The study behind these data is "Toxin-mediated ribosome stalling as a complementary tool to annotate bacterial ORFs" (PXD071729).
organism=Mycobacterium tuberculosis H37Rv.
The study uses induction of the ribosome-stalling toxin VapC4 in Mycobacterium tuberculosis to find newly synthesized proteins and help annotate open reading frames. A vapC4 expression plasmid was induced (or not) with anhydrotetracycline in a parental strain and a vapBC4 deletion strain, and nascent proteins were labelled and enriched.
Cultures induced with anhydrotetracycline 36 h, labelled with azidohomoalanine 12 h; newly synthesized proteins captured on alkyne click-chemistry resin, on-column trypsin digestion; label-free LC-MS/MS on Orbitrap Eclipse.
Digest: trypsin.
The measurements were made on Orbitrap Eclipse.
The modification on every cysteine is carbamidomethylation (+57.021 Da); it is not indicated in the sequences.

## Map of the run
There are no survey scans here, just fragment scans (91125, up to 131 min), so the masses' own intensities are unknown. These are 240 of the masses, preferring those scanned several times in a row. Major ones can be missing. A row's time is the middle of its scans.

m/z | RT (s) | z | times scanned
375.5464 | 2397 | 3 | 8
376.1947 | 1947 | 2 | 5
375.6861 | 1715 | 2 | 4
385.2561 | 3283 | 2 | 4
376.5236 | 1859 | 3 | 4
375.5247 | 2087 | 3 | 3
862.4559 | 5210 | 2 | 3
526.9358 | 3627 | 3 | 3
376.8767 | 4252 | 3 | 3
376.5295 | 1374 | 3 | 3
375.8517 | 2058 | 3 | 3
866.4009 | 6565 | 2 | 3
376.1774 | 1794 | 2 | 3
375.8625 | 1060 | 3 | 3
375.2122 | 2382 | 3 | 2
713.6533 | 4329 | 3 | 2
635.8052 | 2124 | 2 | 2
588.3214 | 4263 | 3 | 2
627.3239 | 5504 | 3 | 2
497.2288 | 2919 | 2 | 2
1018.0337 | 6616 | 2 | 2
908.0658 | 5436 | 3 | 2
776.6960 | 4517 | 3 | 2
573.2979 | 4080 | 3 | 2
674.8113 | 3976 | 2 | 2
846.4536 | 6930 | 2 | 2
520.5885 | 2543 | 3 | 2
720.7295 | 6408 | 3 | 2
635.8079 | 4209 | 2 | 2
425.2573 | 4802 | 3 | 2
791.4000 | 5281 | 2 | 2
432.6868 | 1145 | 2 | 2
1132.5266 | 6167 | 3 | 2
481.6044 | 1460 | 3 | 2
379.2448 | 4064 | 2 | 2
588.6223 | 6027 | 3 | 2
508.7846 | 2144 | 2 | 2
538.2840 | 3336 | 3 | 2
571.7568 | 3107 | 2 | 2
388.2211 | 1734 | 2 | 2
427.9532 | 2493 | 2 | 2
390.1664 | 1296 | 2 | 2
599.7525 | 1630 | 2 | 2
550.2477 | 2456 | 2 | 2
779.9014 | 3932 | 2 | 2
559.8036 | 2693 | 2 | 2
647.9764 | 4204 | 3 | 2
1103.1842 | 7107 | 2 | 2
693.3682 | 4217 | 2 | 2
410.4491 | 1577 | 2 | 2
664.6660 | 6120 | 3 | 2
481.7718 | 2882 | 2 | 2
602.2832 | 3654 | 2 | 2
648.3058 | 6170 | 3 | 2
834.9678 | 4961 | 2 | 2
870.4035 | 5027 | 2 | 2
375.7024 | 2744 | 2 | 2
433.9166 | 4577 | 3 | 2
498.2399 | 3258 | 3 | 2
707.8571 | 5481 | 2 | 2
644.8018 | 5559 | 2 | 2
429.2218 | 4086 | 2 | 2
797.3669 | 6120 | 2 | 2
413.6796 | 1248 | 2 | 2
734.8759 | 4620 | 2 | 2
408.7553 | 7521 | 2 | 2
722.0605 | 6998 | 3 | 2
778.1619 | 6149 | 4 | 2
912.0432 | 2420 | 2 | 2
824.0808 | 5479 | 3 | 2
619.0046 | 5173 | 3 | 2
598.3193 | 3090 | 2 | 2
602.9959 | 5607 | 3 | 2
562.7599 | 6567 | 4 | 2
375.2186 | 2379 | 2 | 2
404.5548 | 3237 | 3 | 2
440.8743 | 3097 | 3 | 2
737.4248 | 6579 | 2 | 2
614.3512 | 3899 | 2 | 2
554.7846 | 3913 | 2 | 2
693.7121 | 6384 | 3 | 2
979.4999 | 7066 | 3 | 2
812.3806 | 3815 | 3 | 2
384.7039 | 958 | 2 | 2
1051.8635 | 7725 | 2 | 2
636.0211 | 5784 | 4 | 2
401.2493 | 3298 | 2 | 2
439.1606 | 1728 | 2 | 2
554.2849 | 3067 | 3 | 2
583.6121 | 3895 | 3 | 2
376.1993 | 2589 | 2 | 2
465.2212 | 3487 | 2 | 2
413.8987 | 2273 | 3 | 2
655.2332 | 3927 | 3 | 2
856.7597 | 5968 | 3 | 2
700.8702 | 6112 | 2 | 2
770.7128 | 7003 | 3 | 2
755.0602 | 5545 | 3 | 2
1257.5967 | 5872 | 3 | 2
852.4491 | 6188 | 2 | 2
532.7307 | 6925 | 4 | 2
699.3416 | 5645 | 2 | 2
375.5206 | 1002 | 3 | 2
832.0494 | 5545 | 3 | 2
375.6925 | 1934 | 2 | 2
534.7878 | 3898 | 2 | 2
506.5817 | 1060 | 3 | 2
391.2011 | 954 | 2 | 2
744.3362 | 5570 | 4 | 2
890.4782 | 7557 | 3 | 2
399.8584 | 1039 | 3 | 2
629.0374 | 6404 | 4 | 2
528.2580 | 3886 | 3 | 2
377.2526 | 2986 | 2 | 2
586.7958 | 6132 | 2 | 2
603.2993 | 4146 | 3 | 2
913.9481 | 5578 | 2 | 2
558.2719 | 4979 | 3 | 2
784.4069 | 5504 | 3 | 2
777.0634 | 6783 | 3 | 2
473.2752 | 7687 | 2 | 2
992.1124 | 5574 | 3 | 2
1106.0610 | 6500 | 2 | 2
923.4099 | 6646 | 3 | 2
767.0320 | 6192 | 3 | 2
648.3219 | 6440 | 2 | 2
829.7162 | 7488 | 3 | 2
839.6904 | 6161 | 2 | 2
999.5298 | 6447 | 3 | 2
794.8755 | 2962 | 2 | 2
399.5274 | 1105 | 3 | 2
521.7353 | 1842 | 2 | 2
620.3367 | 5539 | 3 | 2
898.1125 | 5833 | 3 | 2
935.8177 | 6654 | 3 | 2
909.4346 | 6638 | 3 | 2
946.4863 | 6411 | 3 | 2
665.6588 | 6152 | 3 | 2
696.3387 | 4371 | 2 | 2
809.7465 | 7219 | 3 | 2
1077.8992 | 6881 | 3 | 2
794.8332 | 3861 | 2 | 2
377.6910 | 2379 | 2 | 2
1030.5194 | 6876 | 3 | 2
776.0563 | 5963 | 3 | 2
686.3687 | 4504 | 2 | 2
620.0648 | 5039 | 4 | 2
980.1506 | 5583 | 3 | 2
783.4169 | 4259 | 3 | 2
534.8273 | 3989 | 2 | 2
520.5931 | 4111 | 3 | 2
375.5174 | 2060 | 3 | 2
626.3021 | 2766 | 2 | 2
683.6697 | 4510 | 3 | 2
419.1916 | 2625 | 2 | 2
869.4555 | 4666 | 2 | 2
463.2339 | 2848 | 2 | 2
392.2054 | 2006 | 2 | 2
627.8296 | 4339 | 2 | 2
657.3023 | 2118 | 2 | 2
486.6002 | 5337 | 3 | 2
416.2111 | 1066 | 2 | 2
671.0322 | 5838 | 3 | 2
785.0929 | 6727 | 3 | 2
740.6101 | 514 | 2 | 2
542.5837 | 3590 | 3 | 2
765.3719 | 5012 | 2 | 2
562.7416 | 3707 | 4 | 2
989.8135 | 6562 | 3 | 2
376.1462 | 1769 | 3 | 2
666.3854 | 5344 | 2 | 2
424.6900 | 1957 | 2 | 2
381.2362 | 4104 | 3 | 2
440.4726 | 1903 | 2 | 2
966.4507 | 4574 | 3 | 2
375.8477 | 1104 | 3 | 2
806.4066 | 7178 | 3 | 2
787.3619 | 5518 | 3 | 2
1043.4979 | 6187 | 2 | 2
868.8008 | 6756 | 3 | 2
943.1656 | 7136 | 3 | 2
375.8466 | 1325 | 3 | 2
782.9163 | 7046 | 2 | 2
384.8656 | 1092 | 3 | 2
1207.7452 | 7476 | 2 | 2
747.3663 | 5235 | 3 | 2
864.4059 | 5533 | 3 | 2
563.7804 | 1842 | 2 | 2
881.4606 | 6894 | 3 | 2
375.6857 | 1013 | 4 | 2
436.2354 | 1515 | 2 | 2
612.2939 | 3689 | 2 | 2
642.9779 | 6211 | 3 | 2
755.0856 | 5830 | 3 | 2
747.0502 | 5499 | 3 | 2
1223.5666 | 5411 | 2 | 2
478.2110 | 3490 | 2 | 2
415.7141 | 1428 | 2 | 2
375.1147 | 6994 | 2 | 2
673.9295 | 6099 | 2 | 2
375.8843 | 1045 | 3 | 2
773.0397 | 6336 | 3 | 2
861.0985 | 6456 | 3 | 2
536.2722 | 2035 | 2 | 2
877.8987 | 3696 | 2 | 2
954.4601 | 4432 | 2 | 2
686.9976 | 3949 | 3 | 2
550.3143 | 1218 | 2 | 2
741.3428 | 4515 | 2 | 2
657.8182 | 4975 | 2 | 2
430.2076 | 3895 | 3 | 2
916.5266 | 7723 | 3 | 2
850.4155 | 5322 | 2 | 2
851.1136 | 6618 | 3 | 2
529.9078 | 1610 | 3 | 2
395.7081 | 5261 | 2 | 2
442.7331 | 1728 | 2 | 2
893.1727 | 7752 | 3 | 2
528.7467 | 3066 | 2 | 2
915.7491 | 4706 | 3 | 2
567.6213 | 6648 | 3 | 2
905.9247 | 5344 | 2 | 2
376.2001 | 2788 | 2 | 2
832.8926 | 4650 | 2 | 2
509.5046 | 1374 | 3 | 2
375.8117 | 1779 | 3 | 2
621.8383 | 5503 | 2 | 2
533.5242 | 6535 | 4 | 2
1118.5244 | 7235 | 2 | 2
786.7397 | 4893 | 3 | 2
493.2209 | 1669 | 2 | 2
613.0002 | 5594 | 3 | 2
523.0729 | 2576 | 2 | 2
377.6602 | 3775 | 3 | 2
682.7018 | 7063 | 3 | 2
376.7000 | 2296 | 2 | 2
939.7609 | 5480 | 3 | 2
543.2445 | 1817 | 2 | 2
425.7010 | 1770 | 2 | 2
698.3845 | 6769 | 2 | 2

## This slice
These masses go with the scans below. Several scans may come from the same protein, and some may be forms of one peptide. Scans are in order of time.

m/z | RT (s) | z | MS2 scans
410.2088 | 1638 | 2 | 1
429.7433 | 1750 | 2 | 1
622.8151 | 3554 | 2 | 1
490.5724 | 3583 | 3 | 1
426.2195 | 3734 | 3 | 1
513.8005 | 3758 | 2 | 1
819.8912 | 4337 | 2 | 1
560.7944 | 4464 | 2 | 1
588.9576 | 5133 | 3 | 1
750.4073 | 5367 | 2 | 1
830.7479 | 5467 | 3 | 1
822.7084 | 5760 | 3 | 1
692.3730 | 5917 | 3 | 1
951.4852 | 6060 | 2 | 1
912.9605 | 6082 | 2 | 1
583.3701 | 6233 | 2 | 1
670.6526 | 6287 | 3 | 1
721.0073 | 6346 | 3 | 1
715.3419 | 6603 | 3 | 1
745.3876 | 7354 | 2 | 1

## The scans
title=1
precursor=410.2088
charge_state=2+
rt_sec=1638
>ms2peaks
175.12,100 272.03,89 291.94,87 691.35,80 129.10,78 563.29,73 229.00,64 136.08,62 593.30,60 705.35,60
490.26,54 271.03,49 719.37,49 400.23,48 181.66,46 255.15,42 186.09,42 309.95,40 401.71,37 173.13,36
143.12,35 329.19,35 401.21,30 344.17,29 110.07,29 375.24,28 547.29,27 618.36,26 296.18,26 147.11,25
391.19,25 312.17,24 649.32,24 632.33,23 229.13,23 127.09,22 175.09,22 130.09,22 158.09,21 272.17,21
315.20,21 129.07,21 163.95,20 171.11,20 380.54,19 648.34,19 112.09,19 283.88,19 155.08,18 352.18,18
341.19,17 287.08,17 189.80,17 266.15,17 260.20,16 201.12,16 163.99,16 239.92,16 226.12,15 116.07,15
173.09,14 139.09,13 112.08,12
Possible sequences:
1. GAGAYAGPR - high
Fragment matches:
imm R-17 112.09
b(2) 129.07
imm Y 136.08
a(3) 158.09
y(1) 175.12
b(3) 186.09
int. AGP 226.12
y(2)-17 255.15
y(2) 272.17
y(3)-17 312.17
y(3) 329.19
y(4) 400.23
y(5) 563.29
y(7) 691.35
Probably mixed in: IGTGVSER, 2+, precursor 409.72. Ions: b(2) 171.11, y(3) 391.19, y(4) 490.26, y(5) 547.29, y(6) 648.34, y(7) 705.35

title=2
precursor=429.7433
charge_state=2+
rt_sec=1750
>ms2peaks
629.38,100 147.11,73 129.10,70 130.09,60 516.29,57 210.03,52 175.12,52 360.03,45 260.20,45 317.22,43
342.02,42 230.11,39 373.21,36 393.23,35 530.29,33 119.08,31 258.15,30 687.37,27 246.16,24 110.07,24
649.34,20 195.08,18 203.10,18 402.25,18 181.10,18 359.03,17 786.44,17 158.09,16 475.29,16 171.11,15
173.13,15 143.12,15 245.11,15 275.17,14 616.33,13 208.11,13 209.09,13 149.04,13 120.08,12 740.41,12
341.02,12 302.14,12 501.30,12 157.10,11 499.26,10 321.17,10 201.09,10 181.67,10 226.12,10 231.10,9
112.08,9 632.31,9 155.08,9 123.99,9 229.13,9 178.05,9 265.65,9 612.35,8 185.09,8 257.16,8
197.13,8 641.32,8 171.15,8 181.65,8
Possible sequences:
1. TQINGVAR - high
Fragment matches:
y(1)-17 158.09
y(1) 175.12
y(2)-17 229.13
b(2) 230.11
y(2) 246.16
y(4) 402.25
y(5)-17 499.26
y(5) 516.29
y(6)-17 612.35
y(6) 629.38
y(7)-17 740.41

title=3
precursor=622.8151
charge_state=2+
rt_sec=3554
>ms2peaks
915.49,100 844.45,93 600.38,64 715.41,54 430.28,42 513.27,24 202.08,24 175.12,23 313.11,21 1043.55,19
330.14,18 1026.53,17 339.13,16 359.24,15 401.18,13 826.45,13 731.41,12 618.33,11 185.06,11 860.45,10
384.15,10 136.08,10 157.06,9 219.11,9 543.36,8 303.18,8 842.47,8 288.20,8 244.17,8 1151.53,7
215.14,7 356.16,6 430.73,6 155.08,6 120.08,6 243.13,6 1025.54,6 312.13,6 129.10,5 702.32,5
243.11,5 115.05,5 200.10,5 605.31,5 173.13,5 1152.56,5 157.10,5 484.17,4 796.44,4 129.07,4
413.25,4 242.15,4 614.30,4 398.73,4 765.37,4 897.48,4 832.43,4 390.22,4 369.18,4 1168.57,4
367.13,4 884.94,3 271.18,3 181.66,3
Possible sequences:
1. NPGSASTSSPALR - low
Fragment matches:
y(1) 175.12
y(2)-17 271.18
y(2) 288.20
b(4)-17 339.13
b(4) 356.16
y(3) 359.24
precursor-17^2 614.30
y(7) 731.41

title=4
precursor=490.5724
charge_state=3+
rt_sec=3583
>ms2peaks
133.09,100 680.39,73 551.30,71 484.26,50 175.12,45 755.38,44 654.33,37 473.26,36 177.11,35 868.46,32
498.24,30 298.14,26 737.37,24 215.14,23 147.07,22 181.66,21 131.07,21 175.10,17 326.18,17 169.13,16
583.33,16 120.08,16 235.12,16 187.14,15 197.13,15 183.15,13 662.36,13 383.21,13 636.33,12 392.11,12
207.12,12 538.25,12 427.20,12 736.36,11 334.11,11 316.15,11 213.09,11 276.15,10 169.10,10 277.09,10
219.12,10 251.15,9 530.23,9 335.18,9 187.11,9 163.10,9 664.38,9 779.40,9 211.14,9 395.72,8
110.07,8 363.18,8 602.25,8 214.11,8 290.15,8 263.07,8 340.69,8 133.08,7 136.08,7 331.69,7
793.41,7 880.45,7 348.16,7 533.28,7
Possible sequences:
1. M(+15.99)EDPILTGVAHDR - high
Fragment matches:
imm H 110.07
y(1) 175.12
b(2)-64 213.09
y(3)^2 214.11
b(2) 277.09
y(2) 290.15
b(3) 392.11
y(3) 427.20
y(4) 498.24
b(5)-64 538.25
b(5) 602.25
y(6)-18 636.33
y(6) 654.33
y(7)-18 737.37
y(7) 755.38
y(8) 868.46

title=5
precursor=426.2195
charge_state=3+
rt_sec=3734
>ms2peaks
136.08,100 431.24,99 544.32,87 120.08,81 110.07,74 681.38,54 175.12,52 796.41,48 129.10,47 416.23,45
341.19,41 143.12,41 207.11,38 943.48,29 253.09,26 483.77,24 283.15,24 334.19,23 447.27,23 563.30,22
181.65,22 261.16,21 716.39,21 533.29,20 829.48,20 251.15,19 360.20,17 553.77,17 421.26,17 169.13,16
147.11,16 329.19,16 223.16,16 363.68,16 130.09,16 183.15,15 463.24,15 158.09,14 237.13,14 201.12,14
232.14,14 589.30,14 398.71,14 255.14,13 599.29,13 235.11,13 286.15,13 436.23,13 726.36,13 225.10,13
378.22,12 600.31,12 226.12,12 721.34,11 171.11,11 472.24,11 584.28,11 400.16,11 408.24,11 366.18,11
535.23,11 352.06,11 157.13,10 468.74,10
Possible sequences:
1. VAYFDHLAQGR - high
Fragment matches:
imm H 110.07
imm F 120.08
imm Y 136.08
a(2) 143.12
y(1)-17 158.09
b(2) 171.11
y(1) 175.12
int. AY-28 207.11
int. HL-28 223.16
int. DH-28 225.10
y(2) 232.14
int. AY 235.11
int. HL 251.15
int. DH 253.09
y(6)^2 341.19
y(3) 360.20
y(7)^2 398.71
int. FDH 400.16
y(4) 431.24
b(4)-18 463.24
y(8)^2 472.24
y(5) 544.32
y(9)^2 553.77
y(10)^2 589.30
y(6) 681.38
y(7) 796.41
y(8) 943.48
Probably mixed in: INHAYLFSGPR, 3+, precursor 425.56. Ions: y(3) 329.19, y(4) 416.23, b(4) 436.23, y(5) 563.30, b(5) 599.29

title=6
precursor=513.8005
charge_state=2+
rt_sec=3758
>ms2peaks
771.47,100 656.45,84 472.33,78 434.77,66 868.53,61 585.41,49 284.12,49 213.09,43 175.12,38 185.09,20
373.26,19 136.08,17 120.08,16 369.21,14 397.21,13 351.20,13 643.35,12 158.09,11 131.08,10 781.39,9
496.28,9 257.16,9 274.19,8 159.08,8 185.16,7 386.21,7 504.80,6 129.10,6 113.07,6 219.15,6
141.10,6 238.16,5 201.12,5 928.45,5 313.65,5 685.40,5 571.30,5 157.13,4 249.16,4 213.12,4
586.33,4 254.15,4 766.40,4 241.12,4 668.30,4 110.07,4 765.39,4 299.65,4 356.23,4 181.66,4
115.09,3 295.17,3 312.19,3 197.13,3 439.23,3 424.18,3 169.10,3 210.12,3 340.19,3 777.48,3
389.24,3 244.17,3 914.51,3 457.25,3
Possible sequences:
1. GTPDAIVVVR - high
Fragment matches:
a(2) 131.08
y(1)-17 158.09
b(2) 159.08
y(1) 175.12
int. PD-28 185.09
int. PD 213.09
y(2)-17 257.16
y(2) 274.19
int. PDA 284.12
y(3)-17 356.23
y(3) 373.26
int. PDAI 397.21
b(5)-18 424.18
y(8)^2 434.77
y(4) 472.33
int. PDAIV 496.28
precursor-18^2 504.80
y(5) 585.41
y(6) 656.45
y(7) 771.47
y(8) 868.53

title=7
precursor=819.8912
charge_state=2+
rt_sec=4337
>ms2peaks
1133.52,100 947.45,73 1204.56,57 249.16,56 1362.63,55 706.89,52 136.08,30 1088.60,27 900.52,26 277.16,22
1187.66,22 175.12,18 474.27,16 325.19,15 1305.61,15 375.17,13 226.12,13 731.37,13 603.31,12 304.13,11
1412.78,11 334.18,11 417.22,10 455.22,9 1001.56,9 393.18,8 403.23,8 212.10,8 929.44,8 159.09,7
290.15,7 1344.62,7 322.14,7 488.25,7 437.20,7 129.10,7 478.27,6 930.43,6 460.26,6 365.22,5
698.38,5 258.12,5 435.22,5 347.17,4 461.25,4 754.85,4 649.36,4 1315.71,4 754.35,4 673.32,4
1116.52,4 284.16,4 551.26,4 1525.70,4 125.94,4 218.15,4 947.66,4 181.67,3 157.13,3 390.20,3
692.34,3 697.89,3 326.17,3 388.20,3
Possible sequences:
1. IYGTAWESQEALDR - high
Fragment matches:
imm Y 136.08
imm W 159.09
y(1) 175.12
a(2) 249.16
int. AW 258.12
b(2) 277.16
y(2) 290.15
int. YGT-18 304.13
int. YGT 322.14
b(3) 334.18
int. YGTA 393.18
y(3) 403.23
b(4)-18 417.22
b(4) 435.22
y(4) 474.27
b(5)-18 488.25
y(5) 603.31
b(6) 692.34
y(6) 731.37
y(13)-18^2 754.35
y(13)-18^2 13C 754.85
y(8)-18 929.44
y(8)-17 930.43
y(8) 947.45
y(9) 1133.52
y(10) 1204.56
y(11) 1305.61
y(12)-18 1344.62
y(12) 1362.63
y(13) 1525.70
Probably mixed in: KVPQVSTPTLVEVSR, 2+, precursor 820.47. Ions: y(8) 900.52, y(10) 1088.60, y(11) 1187.66, y(13) 1412.78

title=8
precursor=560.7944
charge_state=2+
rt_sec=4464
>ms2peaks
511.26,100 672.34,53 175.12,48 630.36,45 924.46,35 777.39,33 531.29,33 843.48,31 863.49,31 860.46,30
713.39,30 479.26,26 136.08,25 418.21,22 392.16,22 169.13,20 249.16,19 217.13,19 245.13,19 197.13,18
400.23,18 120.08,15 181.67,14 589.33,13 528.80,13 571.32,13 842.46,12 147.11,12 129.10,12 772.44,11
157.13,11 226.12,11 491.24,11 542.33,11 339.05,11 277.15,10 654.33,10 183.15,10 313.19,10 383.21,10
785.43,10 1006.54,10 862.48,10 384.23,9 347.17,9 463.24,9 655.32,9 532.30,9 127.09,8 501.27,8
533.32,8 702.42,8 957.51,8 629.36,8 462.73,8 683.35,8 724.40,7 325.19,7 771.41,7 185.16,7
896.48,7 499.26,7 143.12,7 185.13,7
Possible sequences:
1. VPFM(+15.99)VLAGDR - high
Fragment matches:
imm F 120.08
a(2) 169.13
y(1) 175.12
b(2) 197.13
y(3) 347.17
int. PFM(+15.99) 392.16
y(4) 418.21
y(8)^2 462.73
a(4) 463.24
y(9)-64^2 479.26
b(4) 491.24
y(9)^2 511.26
precursor-64^2 528.80
y(5) 531.29
y(6) 630.36
y(7)-64 713.39
y(7) 777.39
y(8)-64 860.46
y(8) 924.46
y(9)-64 957.51
Probably mixed in: LAQALGINDLGNTPQR, 3+, precursor 560.97. Ions: b(2) 185.13, b(3) 313.19, y(3) 400.23, y(6) 672.34, y(7) 785.43

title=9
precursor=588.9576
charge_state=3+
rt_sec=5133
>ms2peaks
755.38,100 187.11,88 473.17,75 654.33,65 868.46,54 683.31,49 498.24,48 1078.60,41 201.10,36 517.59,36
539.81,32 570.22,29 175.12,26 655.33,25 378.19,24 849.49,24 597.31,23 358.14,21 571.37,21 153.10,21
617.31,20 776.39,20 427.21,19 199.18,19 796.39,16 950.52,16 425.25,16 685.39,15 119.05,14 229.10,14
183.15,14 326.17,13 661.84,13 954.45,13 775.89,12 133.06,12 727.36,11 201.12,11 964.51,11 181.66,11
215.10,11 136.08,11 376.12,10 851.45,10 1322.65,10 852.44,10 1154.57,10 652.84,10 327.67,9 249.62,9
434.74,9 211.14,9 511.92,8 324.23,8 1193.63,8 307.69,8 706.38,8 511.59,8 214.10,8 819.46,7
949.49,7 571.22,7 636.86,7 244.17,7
Relative to scan 4, this peptide measures about 295.16 Da heavier. The peaks in common include scan 4's y(1), y(3), y(3)^2, y(4), y(6), y(7) and y(8).
Possible sequences:
1. DVPMEDPILTGVAHDR - high
Fragment matches:
y(1) 175.12
int. PI-28 183.15
a(2) 187.11
int. PM-28 201.10
int. PI 211.14
y(3)^2 214.10
b(2) 215.10
int. PM 229.10
y(4)^2 249.62
int. PIL 324.23
int. DPI 326.17
y(6)^2 327.67
int. PME 358.14
int. MED 376.12
y(7)^2 378.19
y(3) 427.21
y(8)^2 434.74
int. PMED 473.17
y(4) 498.24
y(14)^3 517.59
y(10)^2 539.81
int. PMEDP 570.22
y(5) 597.31
y(12)-18^2 652.84
y(6) 654.33
y(12)^2 661.84
int. PMEDPI 683.31
y(13)^2 727.36
y(7) 755.38
y(14)^2 775.89
y(14)^2 13C 776.39
y(8)-17 851.45
y(8) 868.46
y(9)-17 964.51
y(10) 1078.60
y(11) 1193.63

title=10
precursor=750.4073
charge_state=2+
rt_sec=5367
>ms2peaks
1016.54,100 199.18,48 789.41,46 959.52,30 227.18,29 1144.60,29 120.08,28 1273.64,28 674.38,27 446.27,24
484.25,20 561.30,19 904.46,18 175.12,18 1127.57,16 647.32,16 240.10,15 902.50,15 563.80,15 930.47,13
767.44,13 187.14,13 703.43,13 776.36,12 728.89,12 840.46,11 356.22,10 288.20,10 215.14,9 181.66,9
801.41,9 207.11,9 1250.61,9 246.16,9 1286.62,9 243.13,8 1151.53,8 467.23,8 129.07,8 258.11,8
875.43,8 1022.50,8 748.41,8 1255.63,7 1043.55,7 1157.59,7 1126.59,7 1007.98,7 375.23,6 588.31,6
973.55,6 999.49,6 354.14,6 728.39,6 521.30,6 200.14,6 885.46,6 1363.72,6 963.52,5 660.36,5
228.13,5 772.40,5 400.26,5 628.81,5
Possible sequences:
1. LLEQGGLDLDASLR - high
Fragment matches:
y(1) 175.12
a(2) 199.18
int. LE-28 215.14
b(2) 227.18
int. GGL 228.13
int. EQ-18 240.10
int. LE 243.13
int. EQ 258.11
y(2) 288.20
b(3) 356.22
y(3) 375.23
y(4) 446.27
y(5) 561.30
y(11)-18^2 563.80
y(12)-17^2 628.81
y(6) 674.38
y(7) 789.41
y(8) 902.50
y(9) 959.52
y(10) 1016.54
y(11)-18 1126.59
y(11)-17 1127.57
y(11) 1144.60
y(12)-18 1255.63
y(12) 1273.64
Probably mixed in: FSGTSPDGHLVEFVEYPPDR, 3+, precursor 750.35. Ions: y(4) 484.25, y(5) 647.32, y(6) 776.36, y(7) 875.43, y(8) 1022.50, y(9) 1151.53, y(10) 1250.61

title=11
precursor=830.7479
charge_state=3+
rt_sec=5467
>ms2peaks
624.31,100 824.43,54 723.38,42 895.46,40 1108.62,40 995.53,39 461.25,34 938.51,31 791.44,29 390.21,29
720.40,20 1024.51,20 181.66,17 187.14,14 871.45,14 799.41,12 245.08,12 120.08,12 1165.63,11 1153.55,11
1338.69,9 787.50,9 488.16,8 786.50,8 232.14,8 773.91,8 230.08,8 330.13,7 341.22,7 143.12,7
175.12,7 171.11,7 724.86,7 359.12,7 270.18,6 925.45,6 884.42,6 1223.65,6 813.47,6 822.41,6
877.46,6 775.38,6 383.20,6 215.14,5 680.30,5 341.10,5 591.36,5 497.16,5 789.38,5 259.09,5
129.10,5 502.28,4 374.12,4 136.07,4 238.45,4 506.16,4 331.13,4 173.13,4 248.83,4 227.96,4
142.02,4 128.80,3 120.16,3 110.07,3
Possible sequences:
1. AVVALHEAFGLGGDEEATVYAGTGR - high
Fragment matches:
imm H 110.07
imm F 120.08
imm Y 136.07
a(2) 143.12
b(2) 171.11
y(1) 175.12
int. GGD 230.08
y(2) 232.14
int. DE 245.08
int. EE 259.09
b(3) 270.18
int. EEA 330.13
b(4) 341.22
int. GGDE 359.12
int. DEE 374.12
y(4) 390.21
y(5) 461.25
b(6) 591.36
y(6) 624.31
b(7) 720.40
y(7) 723.38
b(15)-18^2 724.86
b(16)-18^2 789.38
b(8) 791.44
y(8) 824.43
y(9)-18 877.46
b(18)^2 884.42
y(9) 895.46
b(9) 938.51
b(10) 995.53
y(10) 1024.51
b(11) 1108.62
y(11) 1153.55
b(12) 1165.63

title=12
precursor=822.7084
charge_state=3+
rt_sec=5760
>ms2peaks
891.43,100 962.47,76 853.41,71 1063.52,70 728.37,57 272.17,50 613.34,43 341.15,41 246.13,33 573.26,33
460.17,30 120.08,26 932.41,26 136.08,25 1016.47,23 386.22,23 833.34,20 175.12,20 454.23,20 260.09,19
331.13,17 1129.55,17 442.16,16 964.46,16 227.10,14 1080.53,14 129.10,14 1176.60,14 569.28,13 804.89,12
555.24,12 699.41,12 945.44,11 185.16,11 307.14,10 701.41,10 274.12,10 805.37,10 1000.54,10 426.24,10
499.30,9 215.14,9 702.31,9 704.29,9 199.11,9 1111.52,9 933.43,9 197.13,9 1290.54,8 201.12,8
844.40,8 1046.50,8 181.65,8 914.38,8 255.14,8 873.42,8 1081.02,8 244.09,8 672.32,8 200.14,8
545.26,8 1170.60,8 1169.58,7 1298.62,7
Possible sequences:
1. SGDAEIMEVGGDELTAYDNLNPR - high
Fragment matches:
imm Y 136.08
y(1) 175.12
int. LT-18 197.13
int. LT 215.14
int. GDA 244.09
y(2)-17 255.14
b(3) 260.09
y(2) 272.17
b(4) 331.13
y(3) 386.22
b(5)-18 442.16
b(5) 460.17
y(4) 499.30
a(6) 545.26
b(6)-18 555.24
b(6) 573.26
y(5) 613.34
b(7) 704.29
y(6) 728.37
b(8) 833.34
y(7)-18 873.42
y(7) 891.43
b(9) 932.41
y(8)-17 945.44
y(8) 962.47
y(9) 1063.52
y(10) 1176.60

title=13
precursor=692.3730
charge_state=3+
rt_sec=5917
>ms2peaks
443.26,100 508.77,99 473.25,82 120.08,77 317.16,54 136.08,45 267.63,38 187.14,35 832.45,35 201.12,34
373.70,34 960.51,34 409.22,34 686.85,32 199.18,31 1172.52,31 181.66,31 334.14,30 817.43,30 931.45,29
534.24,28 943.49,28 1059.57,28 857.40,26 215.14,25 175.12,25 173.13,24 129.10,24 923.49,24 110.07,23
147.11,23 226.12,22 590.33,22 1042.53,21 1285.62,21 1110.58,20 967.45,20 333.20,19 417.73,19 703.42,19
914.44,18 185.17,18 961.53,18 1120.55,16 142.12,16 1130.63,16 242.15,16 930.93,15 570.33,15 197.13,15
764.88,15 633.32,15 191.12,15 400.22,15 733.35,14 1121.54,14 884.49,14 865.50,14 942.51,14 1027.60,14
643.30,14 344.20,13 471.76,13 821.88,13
Possible sequences:
1. HSTAHVLAQAVQELFPQAK - high
Fragment matches:
imm H 110.07
imm F 120.08
y(1)-18 129.10
y(1) 147.11
y(2)-17 201.12
int. PQ 226.12
b(5)^2 267.63
b(6)^2 317.16
b(7)^2 373.70
b(8)-18^2 400.22
b(8)^2 409.22
y(4) 443.26
y(8)-18^2 471.76
b(9)^2 473.25
b(10)^2 508.77
b(5) 534.24
y(5) 590.33
b(6) 633.32
b(13)^2 686.85
y(6) 703.42
b(8) 817.43
y(7) 832.45
y(8)-18 942.51
y(8)-17 943.49
y(8) 960.51
y(9) 1059.57
y(10) 1130.63

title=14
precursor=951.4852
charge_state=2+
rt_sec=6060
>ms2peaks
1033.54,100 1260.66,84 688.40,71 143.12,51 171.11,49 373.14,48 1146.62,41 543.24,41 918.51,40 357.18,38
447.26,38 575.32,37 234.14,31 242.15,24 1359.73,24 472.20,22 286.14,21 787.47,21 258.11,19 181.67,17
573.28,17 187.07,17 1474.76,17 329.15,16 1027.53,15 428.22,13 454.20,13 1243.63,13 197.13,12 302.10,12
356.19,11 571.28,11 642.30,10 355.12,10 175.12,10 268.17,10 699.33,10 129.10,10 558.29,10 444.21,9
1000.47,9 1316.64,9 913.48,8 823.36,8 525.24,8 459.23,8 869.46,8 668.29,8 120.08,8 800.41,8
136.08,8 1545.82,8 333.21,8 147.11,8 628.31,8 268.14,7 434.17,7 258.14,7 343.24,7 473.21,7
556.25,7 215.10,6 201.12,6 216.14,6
Possible sequences:
1. AVADADVNIDMVLQNVSK - high
Fragment matches:
y(1)-18 129.10
a(2) 143.12
y(1) 147.11
b(2) 171.11
int. AD 187.07
int. DV 215.10
y(2)-18 216.14
y(2) 234.14
b(3) 242.15
int. ADA 258.11
int. VAD 286.14
int. DAD 302.10
int. DVN 329.15
y(3) 333.21
int. LQN 356.19
b(4) 357.18
int. ADAD 373.14
b(5) 428.22
y(4) 447.26
int. IDMV 459.23
b(6)-18 525.24
b(6) 543.24
y(5)-17 558.29
y(5) 575.32
b(7) 642.30
y(6) 688.40
y(7) 787.47
y(8) 918.51
y(9) 1033.54
y(10) 1146.62
y(11)-17 1243.63
y(11) 1260.66
y(12) 1359.73
y(13) 1474.76

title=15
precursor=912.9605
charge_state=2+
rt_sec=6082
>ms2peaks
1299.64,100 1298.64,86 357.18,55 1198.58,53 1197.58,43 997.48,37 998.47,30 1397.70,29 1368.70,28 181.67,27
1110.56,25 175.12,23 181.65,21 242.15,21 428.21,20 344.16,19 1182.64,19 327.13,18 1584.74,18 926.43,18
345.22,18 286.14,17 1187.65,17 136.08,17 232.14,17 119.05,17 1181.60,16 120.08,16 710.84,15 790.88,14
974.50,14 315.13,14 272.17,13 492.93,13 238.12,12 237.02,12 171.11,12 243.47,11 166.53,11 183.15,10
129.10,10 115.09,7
Possible sequences:
1. GEQLAKRCEEHLAGAR - low
Fragment matches:
y(1) 175.12
b(3) 315.13
b(4) 428.21
b(8)-17 926.43
y(10) 1198.58
y(12) 1397.70

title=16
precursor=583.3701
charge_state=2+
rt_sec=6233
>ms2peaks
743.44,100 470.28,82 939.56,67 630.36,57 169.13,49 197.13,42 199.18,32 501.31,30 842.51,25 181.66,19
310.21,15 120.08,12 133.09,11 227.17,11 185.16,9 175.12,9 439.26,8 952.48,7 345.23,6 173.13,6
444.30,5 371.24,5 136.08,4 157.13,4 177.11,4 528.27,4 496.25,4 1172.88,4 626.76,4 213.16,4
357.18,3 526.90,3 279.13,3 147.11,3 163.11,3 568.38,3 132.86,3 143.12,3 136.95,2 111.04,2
Possible sequences:
1. LLPVIEGVLGR - high
Fragment matches:
int. PV-28 169.13
y(1) 175.12
int. VI-28 185.16
int. PV 197.13
a(2) 199.18
int. VI 213.16
b(2) 227.17
int. LPV 310.21
y(3) 345.23
int. PVIE 439.26
y(4) 444.30
y(9)^2 470.28
y(5) 501.31
y(6) 630.36
y(7) 743.44
y(8) 842.51
y(9) 939.56

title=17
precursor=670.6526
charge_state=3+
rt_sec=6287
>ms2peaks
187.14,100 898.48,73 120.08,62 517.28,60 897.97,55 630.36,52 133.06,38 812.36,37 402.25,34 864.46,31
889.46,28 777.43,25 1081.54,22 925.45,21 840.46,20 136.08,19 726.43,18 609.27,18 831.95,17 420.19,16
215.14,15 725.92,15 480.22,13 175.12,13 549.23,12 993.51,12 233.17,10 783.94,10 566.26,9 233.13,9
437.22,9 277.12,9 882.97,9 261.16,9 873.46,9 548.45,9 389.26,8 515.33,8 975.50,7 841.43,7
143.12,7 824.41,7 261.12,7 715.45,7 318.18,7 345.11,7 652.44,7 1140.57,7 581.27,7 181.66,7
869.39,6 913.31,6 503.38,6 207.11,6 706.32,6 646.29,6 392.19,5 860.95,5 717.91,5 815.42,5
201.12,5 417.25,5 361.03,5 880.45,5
Possible sequences: unknown

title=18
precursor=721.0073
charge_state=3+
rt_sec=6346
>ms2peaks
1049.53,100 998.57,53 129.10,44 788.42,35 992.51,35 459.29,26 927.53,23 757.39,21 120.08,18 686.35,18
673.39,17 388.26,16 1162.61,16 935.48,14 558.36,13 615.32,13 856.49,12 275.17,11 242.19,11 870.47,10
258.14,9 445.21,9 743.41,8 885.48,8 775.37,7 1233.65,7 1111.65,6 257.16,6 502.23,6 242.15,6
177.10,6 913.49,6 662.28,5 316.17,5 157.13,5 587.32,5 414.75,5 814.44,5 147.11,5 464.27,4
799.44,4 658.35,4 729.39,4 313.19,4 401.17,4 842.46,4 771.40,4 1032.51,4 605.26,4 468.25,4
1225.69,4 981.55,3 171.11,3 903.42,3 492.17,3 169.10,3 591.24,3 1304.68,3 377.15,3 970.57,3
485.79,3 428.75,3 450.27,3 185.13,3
Possible sequences: unidentified

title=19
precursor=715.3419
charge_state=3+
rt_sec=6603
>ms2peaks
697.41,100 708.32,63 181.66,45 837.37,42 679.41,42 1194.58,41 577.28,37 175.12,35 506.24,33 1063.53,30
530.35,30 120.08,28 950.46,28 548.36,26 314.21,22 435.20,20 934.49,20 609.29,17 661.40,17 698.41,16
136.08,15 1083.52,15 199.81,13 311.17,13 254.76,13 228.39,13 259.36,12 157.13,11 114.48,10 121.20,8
Possible sequences:
1. KLDTVTFEEMLEMAACGAK - fairly high
Fragment matches:
imm F 120.08
y(4) 435.20
y(5) 506.24
y(6) 577.28
y(7) 708.32
y(8) 837.37
b(8) 934.49
y(9) 950.46
b(9) 1063.53
b(10) 1194.58

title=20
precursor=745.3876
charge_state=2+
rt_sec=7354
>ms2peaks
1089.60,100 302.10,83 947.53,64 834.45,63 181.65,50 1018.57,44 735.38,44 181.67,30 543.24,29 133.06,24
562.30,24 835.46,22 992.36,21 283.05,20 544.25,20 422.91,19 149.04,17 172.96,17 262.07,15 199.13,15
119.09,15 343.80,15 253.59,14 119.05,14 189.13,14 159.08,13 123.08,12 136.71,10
Possible sequences:
1. DDAVAAIVAW(+3.99)IADR - very low
Fragment matches:
b(3) 302.10
b(6) 543.24
y(6) 735.38
y(7) 834.45
y(8) 947.53
y(9) 1018.57
y(10) 1089.60

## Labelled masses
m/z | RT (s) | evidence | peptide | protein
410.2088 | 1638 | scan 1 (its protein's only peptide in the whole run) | GAGAYAGPR | PPE43 (rests on one peptide)
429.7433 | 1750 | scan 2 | TQINGVAR | thrS
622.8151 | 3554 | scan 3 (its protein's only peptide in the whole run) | NPGSASTSSPALR (uncertain) | Uncharacterized protein (A0A916LGB5), if the peptide is right (rests on one peptide)
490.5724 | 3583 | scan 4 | M(+15.99)EDPILTGVAHDR | ask
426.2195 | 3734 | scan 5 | VAYFDHLAQGR | Possible monooxygenase (P95278)
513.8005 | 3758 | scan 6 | GTPDAIVVVR | thrS
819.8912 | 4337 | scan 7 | IYGTAWESQEALDR | thrS
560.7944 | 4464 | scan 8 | VPFM(+15.99)VLAGDR | thrS
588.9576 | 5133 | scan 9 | DVPMEDPILTGVAHDR | ask
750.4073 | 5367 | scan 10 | LLEQGGLDLDASLR | xseB
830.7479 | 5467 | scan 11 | AVVALHEAFGLGGDEEATVYAGTGR | ask
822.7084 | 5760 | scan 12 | SGDAEIMEVGGDELTAYDNLNPR | thrS
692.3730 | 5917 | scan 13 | HSTAHVLAQAVQELFPQAK | thrS
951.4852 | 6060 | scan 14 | AVADADVNIDMVLQNVSK | ask
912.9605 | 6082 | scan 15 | GEQLAKRCEEHLAGAR (uncertain) | xseB, if the peptide is right
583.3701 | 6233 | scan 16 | LLPVIEGVLGR | Rv3633
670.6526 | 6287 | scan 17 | unassigned | -
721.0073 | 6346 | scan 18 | unassigned | -
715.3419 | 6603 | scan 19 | KLDTVTFEEMLEMAACGAK | ask
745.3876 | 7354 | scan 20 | DDAVAAIVAW(+3.99)IADR (only a guess) | thrS, if the peptide is right

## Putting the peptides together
- Scans 2, 6, 7, 8, 12 and 13: 6 peptides of Threonine--tRNA ligase (thrS, P9WFT5). These scans cover residues 42-51, 86-104, 176-198, 244-257, 631-640 and 655-662 of its 692 residues. Scan 20 may belong here too.
- Scans 4, 9, 11, 14 and 19: 5 peptides of Aspartokinase (ask, P9WPX3). These scans cover residues 192-210, 247-262, 285-302 and 397-421 of its 421 residues.